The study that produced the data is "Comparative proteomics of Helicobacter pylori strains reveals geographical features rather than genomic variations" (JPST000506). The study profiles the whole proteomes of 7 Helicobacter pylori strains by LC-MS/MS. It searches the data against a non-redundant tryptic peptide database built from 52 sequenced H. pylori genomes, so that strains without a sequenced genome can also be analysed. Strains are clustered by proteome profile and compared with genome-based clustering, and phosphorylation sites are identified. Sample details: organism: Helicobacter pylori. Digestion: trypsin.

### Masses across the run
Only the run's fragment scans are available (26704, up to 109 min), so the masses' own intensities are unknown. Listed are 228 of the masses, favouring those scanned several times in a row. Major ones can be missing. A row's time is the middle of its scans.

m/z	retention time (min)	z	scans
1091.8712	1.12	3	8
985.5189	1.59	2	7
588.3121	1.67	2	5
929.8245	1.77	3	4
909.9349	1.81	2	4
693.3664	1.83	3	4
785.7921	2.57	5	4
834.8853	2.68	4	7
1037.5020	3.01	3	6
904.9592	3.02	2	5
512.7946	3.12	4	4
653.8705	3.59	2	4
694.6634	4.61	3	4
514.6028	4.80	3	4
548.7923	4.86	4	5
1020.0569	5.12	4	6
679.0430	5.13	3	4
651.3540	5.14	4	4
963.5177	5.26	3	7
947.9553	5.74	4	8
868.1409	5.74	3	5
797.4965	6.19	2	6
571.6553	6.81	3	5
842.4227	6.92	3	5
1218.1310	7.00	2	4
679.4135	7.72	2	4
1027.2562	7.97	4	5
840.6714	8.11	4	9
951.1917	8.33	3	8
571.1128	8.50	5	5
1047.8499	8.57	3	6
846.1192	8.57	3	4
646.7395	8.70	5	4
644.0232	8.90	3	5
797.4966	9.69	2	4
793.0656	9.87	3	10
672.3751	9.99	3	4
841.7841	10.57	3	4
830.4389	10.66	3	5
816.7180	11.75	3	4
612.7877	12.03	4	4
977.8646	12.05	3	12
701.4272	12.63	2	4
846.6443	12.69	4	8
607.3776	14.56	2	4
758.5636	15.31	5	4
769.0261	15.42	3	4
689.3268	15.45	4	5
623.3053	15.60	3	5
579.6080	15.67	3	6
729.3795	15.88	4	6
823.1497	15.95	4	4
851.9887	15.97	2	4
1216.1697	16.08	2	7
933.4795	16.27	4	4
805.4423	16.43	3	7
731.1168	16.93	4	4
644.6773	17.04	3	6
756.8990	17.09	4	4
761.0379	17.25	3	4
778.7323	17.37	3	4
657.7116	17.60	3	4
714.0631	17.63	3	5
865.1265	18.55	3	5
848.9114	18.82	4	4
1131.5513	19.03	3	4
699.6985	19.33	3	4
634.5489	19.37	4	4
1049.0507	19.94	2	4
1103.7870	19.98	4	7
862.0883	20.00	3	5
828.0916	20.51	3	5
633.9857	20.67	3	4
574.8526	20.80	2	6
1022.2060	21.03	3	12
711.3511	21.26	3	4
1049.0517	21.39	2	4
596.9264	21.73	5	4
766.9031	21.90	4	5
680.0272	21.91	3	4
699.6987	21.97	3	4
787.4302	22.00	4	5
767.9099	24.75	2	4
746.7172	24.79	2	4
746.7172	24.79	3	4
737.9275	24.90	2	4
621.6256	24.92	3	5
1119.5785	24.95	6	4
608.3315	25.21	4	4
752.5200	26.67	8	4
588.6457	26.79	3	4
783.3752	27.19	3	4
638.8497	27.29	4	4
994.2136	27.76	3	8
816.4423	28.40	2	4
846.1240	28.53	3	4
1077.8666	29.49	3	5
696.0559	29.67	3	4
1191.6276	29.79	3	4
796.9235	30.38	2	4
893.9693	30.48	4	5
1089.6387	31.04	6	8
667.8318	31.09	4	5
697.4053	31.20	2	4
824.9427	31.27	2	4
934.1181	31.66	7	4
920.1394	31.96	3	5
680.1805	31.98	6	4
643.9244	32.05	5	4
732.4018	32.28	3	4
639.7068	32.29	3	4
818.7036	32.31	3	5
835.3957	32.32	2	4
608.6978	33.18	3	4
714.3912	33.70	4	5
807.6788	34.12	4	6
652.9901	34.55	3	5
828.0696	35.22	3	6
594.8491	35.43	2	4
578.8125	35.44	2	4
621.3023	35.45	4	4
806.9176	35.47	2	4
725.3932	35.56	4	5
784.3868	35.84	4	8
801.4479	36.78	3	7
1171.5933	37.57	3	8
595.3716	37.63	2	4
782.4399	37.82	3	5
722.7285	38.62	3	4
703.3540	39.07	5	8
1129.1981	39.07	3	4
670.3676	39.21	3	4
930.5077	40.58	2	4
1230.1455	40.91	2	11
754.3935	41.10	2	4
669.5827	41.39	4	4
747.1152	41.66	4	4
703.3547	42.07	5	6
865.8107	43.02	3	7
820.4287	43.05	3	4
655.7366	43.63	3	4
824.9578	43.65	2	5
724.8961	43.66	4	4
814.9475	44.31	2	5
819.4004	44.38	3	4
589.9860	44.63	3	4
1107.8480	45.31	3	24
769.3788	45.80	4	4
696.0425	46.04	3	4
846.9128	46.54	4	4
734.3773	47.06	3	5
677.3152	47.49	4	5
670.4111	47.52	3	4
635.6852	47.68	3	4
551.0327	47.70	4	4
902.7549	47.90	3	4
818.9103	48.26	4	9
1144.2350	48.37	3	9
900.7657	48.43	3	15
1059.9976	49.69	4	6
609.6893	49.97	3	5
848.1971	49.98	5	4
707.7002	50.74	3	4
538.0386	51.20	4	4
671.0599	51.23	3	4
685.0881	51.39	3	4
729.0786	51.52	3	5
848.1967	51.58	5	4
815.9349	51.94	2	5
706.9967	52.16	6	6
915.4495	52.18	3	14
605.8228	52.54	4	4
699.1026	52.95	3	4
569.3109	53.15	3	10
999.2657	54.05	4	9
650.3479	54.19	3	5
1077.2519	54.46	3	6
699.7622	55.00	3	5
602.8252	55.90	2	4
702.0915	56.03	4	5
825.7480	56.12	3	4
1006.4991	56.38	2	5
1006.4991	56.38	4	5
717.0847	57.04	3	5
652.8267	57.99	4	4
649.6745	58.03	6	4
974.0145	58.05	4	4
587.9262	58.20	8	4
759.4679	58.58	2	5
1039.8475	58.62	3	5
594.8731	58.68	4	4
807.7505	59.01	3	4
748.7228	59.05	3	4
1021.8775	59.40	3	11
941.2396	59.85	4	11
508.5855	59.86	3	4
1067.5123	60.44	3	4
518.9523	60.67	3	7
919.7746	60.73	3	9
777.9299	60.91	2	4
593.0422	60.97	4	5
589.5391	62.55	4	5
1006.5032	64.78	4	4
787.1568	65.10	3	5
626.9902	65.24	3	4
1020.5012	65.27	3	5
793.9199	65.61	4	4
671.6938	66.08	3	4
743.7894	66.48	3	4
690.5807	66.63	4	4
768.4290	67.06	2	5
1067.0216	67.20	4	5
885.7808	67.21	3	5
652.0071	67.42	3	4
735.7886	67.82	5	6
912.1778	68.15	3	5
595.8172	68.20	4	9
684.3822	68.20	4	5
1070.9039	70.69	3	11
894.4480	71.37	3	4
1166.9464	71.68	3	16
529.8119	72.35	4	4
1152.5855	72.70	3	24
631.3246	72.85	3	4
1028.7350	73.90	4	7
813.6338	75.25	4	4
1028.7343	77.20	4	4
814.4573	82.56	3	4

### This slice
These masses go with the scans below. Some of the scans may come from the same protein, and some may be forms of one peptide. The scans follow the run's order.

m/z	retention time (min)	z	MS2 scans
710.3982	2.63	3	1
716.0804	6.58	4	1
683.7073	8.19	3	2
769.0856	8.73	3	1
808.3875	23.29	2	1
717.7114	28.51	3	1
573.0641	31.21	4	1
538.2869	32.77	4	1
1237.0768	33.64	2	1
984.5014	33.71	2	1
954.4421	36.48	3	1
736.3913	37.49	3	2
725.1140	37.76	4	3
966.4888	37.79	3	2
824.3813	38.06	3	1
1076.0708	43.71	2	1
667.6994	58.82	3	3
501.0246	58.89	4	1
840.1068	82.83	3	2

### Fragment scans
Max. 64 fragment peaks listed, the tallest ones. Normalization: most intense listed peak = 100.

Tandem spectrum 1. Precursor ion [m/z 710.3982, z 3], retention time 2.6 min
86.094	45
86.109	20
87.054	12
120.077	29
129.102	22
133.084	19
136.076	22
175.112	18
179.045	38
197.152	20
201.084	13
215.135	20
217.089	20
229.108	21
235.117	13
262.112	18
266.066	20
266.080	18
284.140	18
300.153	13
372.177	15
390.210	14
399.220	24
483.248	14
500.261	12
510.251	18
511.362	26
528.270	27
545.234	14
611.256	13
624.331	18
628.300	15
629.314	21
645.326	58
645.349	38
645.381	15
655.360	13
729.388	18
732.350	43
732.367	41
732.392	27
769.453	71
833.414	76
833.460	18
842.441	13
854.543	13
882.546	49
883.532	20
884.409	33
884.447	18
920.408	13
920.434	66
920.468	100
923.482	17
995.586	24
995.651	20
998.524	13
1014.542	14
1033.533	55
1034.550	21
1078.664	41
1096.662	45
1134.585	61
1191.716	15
Identified fragments:
Imm-L/I: 86.094
internal EEI: 372.177
b5: 511.362
y11^2: 624.331
y5-NH3: 628.300
y5: 645.349
y6: 732.367
b7: 769.453
y7: 833.414
b8: 882.546
y8: 920.434
y9: 1033.533
b10-H2O: 1078.664
b10: 1096.662
y10: 1134.585
b11-H2O: 1191.716
Likeliest peptide: KILGVEEIITLSTSPMELR (99%)

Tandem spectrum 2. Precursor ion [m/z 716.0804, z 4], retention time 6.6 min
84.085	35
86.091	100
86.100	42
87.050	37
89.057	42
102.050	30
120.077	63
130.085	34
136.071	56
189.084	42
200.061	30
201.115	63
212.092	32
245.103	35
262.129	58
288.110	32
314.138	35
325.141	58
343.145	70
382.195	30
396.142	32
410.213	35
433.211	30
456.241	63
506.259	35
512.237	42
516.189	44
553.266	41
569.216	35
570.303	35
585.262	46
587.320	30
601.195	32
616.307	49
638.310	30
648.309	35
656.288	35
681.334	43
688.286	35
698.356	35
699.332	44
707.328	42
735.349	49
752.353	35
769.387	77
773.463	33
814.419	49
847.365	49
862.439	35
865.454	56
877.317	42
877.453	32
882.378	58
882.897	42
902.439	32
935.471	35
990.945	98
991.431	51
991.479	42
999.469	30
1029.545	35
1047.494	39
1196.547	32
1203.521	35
Identified fragments: no ion series assigned
Likeliest peptide: unknown

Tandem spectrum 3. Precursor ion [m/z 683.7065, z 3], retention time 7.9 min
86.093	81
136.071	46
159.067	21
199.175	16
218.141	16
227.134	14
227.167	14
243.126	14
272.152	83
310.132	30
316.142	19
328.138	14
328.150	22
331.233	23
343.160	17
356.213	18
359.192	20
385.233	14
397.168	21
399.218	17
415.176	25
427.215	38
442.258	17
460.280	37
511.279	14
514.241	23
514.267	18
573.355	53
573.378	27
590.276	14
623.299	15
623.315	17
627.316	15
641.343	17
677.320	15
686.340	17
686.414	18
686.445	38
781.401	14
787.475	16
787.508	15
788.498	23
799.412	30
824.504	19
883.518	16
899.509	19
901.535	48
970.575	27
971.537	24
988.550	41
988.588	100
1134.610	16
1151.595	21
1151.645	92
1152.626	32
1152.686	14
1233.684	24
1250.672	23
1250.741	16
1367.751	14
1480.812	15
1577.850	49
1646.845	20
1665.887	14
Identified fragments:
internal PTE: 328.150
y3: 331.233
y4-H2O: 442.258
y4: 460.280
y5: 573.355
y6: 686.445
b8-H2O: 781.401
b8: 799.412
y8-H2O: 883.518
y8: 901.535
y9-H2O: 970.575
y9-NH3: 971.537
y9: 988.550
y10-NH3: 1134.610
y10: 1151.645
y11-NH3: 1233.684
y13: 1480.812
y14: 1577.850
y15-H2O: 1646.845
Likeliest peptide: SAILSPTEVYSNTLLELAK (98%)

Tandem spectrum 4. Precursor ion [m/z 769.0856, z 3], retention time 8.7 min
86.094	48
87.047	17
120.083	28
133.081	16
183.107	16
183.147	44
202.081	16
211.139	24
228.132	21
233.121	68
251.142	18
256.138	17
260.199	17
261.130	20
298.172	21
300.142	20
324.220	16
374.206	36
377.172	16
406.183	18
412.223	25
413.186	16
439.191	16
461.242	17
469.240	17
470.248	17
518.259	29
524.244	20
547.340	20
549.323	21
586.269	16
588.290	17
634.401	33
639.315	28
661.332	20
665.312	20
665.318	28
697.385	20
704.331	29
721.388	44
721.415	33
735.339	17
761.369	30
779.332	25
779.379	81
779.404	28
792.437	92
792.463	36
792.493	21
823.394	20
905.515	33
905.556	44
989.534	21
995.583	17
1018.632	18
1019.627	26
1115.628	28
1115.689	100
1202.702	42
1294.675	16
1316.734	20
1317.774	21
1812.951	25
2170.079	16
Identified fragments:
Imm-L/I: 86.094
Imm-F: 120.083
y2: 260.199
b2: 261.130
b3: 374.206
b4: 461.242
b5: 518.259
y5: 547.340
y11-H2O^2: 549.323
y7: 721.415
b7-H2O: 761.369
b7: 779.379
y8: 792.437
y9: 905.515
y10: 1018.632
y11: 1115.689
y12: 1202.702
y13: 1316.734
Likeliest peptide: M[+15.9949]ILSGFNPLNSPLIASSSLSLK (99%)

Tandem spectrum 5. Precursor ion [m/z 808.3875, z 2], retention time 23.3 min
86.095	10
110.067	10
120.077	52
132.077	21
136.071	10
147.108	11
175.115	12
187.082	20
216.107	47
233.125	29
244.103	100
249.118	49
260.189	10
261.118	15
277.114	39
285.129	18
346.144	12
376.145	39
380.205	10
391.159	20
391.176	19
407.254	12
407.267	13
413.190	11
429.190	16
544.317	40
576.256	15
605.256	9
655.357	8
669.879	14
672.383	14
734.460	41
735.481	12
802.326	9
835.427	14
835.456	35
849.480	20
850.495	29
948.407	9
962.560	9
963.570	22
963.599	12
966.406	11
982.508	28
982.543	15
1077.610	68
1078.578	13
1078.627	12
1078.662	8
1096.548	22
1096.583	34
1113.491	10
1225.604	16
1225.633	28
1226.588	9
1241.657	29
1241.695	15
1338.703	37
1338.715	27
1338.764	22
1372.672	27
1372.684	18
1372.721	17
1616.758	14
Identified fragments:
Imm-L/I: 86.095
b3: 391.176
y3: 407.267
y4: 544.317
b9^2: 605.256
y5-NH3: 655.357
y5: 672.383
y6: 835.456
y7: 982.508
y8: 1096.548
y9: 1225.604
y10: 1372.672
Likeliest peptide: GWFENFYQHFLK (99%)

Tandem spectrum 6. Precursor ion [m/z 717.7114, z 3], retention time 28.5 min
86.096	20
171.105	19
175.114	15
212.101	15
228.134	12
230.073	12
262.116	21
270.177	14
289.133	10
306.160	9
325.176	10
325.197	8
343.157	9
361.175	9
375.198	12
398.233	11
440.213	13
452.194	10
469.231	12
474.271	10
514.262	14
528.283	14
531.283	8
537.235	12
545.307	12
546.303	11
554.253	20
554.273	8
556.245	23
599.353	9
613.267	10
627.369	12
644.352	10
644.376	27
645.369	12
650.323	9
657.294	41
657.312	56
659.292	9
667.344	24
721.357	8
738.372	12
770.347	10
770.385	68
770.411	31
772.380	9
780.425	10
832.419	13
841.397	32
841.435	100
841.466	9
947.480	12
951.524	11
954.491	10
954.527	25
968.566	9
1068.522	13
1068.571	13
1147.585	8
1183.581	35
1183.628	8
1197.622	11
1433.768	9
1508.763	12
Identified fragments:
Imm-L/I: 86.096
internal PN: 212.101
internal NL: 228.134
internal FN: 262.116
b3: 270.177
y2-NH3: 289.133
y2: 306.160
y3-NH3: 452.194
y3: 469.231
internal VFNL: 474.271
b5-NH3: 514.262
b5: 531.283
internal PNLNN[+0.9840]: 554.253
y4: 556.245
b6: 644.376
y5: 657.294
internal PNLNN[+0.9840]L: 667.344
y6: 770.385
y7: 841.435
b9-NH3: 951.524
y8: 954.491
b9: 968.566
y10: 1183.581
b11: 1197.622
Likeliest peptide: VAVFNLPNLNN[+0.9840]LAITSYMR (50%); or VAVFNLPNLN[+0.9840]NLAITSYMR (45%)
Too few site-determining ions to place the modification firmly.

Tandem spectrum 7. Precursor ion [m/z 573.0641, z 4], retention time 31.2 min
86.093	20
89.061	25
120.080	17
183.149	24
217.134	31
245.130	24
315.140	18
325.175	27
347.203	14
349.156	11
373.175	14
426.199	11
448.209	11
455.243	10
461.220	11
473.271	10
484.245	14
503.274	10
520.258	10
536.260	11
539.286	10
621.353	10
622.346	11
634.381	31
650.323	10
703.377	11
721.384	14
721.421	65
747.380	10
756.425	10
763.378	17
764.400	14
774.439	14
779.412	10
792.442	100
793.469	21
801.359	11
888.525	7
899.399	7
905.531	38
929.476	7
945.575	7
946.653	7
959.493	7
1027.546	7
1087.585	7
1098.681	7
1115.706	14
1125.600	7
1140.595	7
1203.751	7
Compared with scan 4, this peptide measures about 16.01 Da lighter. Recurring here: scan 4's y7, y8 and y9. Moved by the same mass: that scan's b2 to 245.130, b7 to 763.378.
Identified fragments:
Imm-F: 120.080
a2: 217.134
b2: 245.130
y6: 634.381
y7: 721.421
b7: 763.378
y8-H2O: 774.439
y8: 792.442
y9: 905.531
Likeliest peptide: MILSGFNPLNSPLIASSSLSLK (90%)

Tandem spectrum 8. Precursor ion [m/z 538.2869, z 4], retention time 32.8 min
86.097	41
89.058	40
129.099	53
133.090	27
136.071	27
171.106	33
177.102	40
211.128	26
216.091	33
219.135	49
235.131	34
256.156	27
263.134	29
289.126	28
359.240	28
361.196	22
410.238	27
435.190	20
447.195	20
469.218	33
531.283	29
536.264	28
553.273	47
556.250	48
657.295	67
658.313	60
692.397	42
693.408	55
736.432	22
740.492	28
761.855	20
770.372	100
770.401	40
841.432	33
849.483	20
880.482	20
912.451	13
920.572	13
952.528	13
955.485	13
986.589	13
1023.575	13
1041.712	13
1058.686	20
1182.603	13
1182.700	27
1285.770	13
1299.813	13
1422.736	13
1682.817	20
Identified fragments:
Imm-L/I: 86.097
y2-NH3: 289.126
y3: 469.218
b5: 531.283
y4: 556.250
y5: 657.295
y6: 770.401
y7: 841.432
y10: 1182.603
Likeliest peptide: VAVFNLPNLNNLAITSYMR (90%)

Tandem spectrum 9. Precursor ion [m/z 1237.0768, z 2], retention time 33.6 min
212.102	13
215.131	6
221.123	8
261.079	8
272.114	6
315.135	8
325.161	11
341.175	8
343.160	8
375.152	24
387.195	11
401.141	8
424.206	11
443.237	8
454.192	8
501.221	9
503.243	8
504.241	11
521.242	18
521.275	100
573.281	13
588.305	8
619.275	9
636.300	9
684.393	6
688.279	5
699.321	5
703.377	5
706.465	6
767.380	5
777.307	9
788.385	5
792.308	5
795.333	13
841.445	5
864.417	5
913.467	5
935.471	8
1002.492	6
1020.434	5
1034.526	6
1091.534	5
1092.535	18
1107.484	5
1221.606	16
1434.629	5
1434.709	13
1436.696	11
Identified fragments:
internal GVAD: 343.160
y4-NH3: 504.241
y4: 521.275
y5-NH3: 619.275
y5: 636.300
b7: 795.333
y7: 864.417
y9: 1034.526
y10: 1091.534
Likeliest peptide: FTLGDM[+15.9949]NMLDVEGVADIDPNYK (70%); or FTLGDMNM[+15.9949]LDVEGVADIDPNYK (15%); or none of these (15%)
Too few site-determining ions to place the modification firmly.

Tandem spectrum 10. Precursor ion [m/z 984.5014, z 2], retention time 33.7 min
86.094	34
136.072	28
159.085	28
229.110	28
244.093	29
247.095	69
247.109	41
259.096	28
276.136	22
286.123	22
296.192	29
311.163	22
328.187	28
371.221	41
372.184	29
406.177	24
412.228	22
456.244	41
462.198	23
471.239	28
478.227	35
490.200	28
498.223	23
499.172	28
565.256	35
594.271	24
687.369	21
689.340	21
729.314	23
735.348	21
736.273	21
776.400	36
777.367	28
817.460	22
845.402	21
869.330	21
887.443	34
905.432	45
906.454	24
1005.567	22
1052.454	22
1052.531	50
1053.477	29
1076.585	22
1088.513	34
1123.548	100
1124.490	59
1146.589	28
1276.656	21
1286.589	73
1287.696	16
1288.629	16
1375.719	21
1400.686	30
Identified fragments:
Imm-L/I: 86.094
b5: 456.244
y6: 689.340
y8: 905.432
y10: 1123.548
y11: 1286.589
Likeliest peptide: GAVVELLYAFESGNEEIK (90%)

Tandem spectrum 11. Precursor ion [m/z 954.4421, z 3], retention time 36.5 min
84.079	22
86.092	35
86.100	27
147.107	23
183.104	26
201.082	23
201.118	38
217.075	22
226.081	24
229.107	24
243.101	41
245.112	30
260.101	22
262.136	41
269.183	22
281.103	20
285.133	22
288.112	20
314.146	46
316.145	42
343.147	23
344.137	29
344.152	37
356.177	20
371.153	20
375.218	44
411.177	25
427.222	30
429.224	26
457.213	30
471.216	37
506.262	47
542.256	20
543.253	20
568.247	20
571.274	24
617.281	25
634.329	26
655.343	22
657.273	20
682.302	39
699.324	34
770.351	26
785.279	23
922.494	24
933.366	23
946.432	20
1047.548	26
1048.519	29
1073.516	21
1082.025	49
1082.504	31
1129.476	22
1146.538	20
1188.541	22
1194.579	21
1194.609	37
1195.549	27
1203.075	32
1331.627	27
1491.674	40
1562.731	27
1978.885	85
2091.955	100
Identified fragments:
y2-NH3: 245.112
y2: 262.136
internal NQA: 314.146
a3: 316.145
b3: 344.152
y3: 375.218
y4: 506.262
b5: 571.274
y5: 634.329
b6-NH3: 682.302
b6: 699.324
y16^2: 946.432
b10-NH3: 1082.504
y10: 1194.579
y11: 1331.627
y12: 1491.674
y13: 1562.731
y17: 1978.885
y18: 2091.955
Likeliest peptide: IDN[+0.9840]LNQALSEAEAC[+57.0215]HFGNLEQMIDK (85%); or none of these (15%)

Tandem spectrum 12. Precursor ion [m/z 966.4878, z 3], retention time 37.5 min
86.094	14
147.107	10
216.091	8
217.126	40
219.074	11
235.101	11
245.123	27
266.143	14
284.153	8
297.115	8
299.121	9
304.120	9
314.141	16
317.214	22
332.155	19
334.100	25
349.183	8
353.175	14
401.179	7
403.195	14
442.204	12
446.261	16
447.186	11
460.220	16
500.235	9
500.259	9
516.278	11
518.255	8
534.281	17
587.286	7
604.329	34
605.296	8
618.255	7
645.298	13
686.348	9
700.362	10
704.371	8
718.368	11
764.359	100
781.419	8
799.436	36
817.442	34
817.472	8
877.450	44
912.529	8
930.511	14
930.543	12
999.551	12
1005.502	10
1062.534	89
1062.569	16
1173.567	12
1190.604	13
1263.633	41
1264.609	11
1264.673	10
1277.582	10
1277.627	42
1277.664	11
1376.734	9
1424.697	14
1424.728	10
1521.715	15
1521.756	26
Identified fragments:
Imm-L/I: 86.094
y3: 317.214
internal SQGQ: 401.179
y4: 446.261
internal PFSQ: 460.220
y11-NH3^2: 587.286
y6: 604.329
internal PSVSFS: 605.296
internal PFSQGQ: 645.298
b7-H2O: 700.362
b7: 718.368
y7: 764.359
b8-H2O: 799.436
b8: 817.442
y8: 877.450
b9-H2O: 912.529
b9: 930.543
b10-H2O: 999.551
y9: 1005.502
y10: 1062.534
y11-NH3: 1173.567
y11: 1190.604
b12: 1263.633
y12: 1277.627
b13: 1376.734
y13: 1424.697
y14: 1521.756
Likeliest peptide: LPSVSFSVISMDLPFSQGQIC[+57.0215]GTEGIK (99%)

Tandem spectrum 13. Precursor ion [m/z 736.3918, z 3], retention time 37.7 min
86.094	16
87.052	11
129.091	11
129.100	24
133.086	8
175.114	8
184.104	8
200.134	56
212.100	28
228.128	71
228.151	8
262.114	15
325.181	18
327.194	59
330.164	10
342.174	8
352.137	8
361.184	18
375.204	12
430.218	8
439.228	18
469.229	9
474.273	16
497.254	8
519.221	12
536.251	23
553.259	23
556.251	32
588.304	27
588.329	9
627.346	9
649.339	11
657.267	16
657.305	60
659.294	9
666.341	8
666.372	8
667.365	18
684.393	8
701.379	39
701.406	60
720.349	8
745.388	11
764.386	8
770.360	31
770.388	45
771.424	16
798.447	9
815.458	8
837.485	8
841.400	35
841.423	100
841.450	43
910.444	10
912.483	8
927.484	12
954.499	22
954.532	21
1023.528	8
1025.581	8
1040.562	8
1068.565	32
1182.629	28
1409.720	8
Against scan 8, the neutral mass is about 57.04 Da heavier. The peaks in common include that scan's y3, y4, y5, y6 and y7. Shifted by that mass: that scan's b5 to 588.304.
Identified fragments:
Imm-L/I: 86.094
internal FNL: 375.204
internal NLPN: 439.228
y3: 469.229
b4: 474.273
y4: 556.251
b5: 588.304
y5: 657.305
b6: 701.406
y13-NH3^2: 745.388
y6: 770.388
b7: 798.447
y7: 841.423
b8: 912.483
y8: 954.499
b9: 1025.581
y9: 1068.565
y12: 1409.720
Likeliest peptide: [+57.0215]-VAVFNLPNLNNLAITSYMR (70%); or none of these (30%)

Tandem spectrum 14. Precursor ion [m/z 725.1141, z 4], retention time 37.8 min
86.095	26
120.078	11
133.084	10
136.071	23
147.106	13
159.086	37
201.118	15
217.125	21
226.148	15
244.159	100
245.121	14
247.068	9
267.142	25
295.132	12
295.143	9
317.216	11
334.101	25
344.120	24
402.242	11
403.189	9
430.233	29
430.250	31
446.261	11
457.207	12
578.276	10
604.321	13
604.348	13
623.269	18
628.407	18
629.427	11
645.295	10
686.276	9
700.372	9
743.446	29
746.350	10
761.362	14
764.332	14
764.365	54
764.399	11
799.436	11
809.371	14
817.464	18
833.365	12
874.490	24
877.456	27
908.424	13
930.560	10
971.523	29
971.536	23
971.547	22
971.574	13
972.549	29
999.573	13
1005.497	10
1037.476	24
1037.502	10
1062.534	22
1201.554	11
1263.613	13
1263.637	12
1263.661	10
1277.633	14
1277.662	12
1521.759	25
The same neutral mass as scan 12, at another charge and at about the same time. Recurring here: scan 12's y4, y6, y7, y8, y9, y10, y12 and y14.
Identified fragments:
Imm-L/I: 86.095
Imm-F: 120.078
y3: 317.216
y4: 446.261
y6: 604.321
b7-H2O: 700.372
y7-H2O: 746.350
y14^2: 761.362
y7: 764.365
b8-H2O: 799.436
b8: 817.464
y8: 877.456
b10-H2O: 999.573
y9: 1005.497
y10: 1062.534
b12: 1263.637
y12: 1277.633
y14: 1521.759
Likeliest peptide: LPSVSFSVISMDLPFSQGQIC[+57.0215]GTEGIK (90%)

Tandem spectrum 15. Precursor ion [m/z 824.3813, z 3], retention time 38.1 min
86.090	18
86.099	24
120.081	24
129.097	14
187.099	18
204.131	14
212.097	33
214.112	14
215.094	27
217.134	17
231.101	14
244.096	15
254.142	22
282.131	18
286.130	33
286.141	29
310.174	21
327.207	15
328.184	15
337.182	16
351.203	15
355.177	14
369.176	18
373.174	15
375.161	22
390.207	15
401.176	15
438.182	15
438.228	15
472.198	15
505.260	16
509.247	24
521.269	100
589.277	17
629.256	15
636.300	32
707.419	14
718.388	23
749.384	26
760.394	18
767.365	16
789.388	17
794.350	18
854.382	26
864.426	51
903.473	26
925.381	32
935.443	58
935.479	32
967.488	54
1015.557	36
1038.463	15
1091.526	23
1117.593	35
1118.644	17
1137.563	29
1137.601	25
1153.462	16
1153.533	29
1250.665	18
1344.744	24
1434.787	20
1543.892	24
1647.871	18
Identified fragments:
Imm-F: 120.081
internal LGD: 286.141
y2: 310.174
y4: 521.269
y5: 636.300
y6: 749.384
b7: 794.350
b8: 925.381
b9: 1038.463
y21-H2O^2: 1153.533
Likeliest peptide: FTLGDMEMLDVEGVANIDPNYK (90%)

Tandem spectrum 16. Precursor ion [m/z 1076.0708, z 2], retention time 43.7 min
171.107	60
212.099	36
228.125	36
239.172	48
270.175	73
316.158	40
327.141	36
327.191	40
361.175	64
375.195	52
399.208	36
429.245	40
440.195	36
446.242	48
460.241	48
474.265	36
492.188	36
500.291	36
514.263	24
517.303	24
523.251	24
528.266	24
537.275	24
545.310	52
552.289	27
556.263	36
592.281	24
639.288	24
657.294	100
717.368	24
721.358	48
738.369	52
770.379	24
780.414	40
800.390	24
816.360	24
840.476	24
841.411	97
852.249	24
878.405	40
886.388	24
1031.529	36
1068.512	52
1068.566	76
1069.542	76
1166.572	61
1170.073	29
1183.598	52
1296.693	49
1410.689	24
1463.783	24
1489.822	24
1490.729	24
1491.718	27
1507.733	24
Identified fragments:
b3: 270.175
internal VFNL: 474.265
b5-NH3: 514.263
y4: 556.263
y5-H2O: 639.288
y5: 657.294
y6: 770.379
y7: 841.411
y9: 1068.566
y12: 1410.689
y13-NH3: 1490.729
y13: 1507.733
Likeliest peptide: VAVFNLPN[+0.9840]LNNLAITSYMR (35%); or VAVFNLPNLN[+0.9840]NLAITSYMR (30%); or VAVFNLPNLNN[+0.9840]LAITSYMR (25%); or none of these (10%)
Too few site-determining ions to place the modification firmly.

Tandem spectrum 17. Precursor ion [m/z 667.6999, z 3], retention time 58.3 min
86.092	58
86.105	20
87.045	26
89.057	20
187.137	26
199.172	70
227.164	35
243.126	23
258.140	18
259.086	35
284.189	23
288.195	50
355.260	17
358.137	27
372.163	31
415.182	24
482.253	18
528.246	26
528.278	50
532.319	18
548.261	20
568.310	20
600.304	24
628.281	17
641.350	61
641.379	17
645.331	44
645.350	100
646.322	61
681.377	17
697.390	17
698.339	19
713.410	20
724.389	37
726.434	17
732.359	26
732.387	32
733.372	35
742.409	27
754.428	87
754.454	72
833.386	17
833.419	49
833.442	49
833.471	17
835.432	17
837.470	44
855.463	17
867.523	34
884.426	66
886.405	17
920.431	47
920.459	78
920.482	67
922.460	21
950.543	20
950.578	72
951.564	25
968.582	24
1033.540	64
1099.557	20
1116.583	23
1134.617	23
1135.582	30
Compared with scan 1, this peptide measures about 128.09 Da lighter. Shared peaks include that scan's y6, y7 and y9. Shifted by that mass: that scan's b7 to 641.350 (b6 here), b10 to 968.582 (b9 here).
Identified fragments:
internal GVEE: 415.182
b6: 641.350
y5: 645.331
y6: 732.359
b7: 754.428
y7: 833.419
b8: 867.523
y8: 920.459
b9-H2O: 950.543
b9: 968.582
y9: 1033.540
y10-H2O: 1116.583
Likeliest peptide: ILGVEEIITLSTSPMELR (90%)

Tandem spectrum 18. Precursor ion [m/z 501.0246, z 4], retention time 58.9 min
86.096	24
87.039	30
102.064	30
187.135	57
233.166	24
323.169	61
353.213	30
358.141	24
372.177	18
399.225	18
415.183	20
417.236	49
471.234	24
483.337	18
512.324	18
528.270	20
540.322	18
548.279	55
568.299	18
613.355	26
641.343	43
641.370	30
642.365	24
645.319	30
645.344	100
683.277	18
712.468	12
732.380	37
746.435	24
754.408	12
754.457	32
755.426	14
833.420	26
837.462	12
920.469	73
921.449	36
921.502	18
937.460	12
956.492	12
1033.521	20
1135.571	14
Identified fragments:
Imm-L/I: 86.096
y5^2: 323.169
internal PME: 358.141
y3-H2O: 399.225
y3: 417.236
y4: 548.279
b6: 641.343
y9: 1033.521
Likeliest peptide: ILGVEEIITLSTSPMELR (90%)

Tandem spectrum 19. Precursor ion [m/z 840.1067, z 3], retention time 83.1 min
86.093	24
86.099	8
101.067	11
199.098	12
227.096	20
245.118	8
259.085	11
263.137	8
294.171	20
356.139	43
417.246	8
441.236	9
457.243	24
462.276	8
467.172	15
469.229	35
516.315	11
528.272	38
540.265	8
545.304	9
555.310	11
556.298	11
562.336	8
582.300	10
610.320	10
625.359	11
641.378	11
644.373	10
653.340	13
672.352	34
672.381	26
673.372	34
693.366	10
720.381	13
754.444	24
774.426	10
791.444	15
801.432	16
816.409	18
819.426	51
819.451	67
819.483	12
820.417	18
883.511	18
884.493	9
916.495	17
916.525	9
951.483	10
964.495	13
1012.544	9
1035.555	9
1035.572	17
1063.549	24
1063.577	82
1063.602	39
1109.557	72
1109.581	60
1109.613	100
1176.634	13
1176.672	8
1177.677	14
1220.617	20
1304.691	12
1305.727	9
Identified fragments: no ion series assigned
Likeliest peptide: no confident match

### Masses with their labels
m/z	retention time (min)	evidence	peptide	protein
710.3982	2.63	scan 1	KILGVEEIITLSTSPMELR	ureF
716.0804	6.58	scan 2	not assigned	-
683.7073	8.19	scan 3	SAILSPTEVYSNTLLELAK	a variant or close relative of dxs
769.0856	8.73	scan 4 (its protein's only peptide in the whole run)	M[+15.9949]ILSGFNPLNSPLIASSSLSLK	nuoF (rests on one peptide)
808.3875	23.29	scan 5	GWFENFYQHFLK	Metal-dependent hydrolase (A0A7K1NYB4)
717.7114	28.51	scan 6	VAVFNLPNLNN[+0.9840]LAITSYMR (site uncertain)	a variant or close relative of cagA
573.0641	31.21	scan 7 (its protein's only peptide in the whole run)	MILSGFNPLNSPLIASSSLSLK	nuoF (rests on one peptide)
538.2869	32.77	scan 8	VAVFNLPNLNNLAITSYMR	a variant or close relative of cagA
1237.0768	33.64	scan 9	FTLGDM[+15.9949]NMLDVEGVADIDPNYK (site uncertain)	a variant or close relative of cagA
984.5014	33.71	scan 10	GAVVELLYAFESGNEEIK	nusB
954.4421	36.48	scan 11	IDN[+0.9840]LNQALSEAEAC[+57.0215]HFGNLEQMIDK	a variant or close relative of cagA
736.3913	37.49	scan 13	[+57.0215]-VAVFNLPNLNNLAITSYMR (uncertain)	a variant or close relative of cagA, if the peptide is right
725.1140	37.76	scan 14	LPSVSFSVISMDLPFSQGQIC[+57.0215]GTEGIK	a variant or close relative of tpx
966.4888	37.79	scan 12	LPSVSFSVISMDLPFSQGQIC[+57.0215]GTEGIK	a variant or close relative of tpx
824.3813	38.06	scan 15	FTLGDMEMLDVEGVANIDPNYK	a variant or close relative of cagA
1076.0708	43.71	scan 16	VAVFNLPN[+0.9840]LNNLAITSYMR (site uncertain)	a variant or close relative of cagA
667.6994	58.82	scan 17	ILGVEEIITLSTSPMELR	ureF
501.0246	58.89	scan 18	ILGVEEIITLSTSPMELR	ureF
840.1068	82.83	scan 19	not assigned	-

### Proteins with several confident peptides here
- Scans 1, 17 and 18: 2 peptides of Urease accessory protein UreF (ureF, A0ABD6QUR5). These scans cover residues 105-123 of its 256 residues.
- Scans 6, 8, 9, 11, 15 and 16: 4 peptides of Cag pathogenicity island protein (cagA, Q9RF16) or of its close relatives. Scan 13 may belong here too.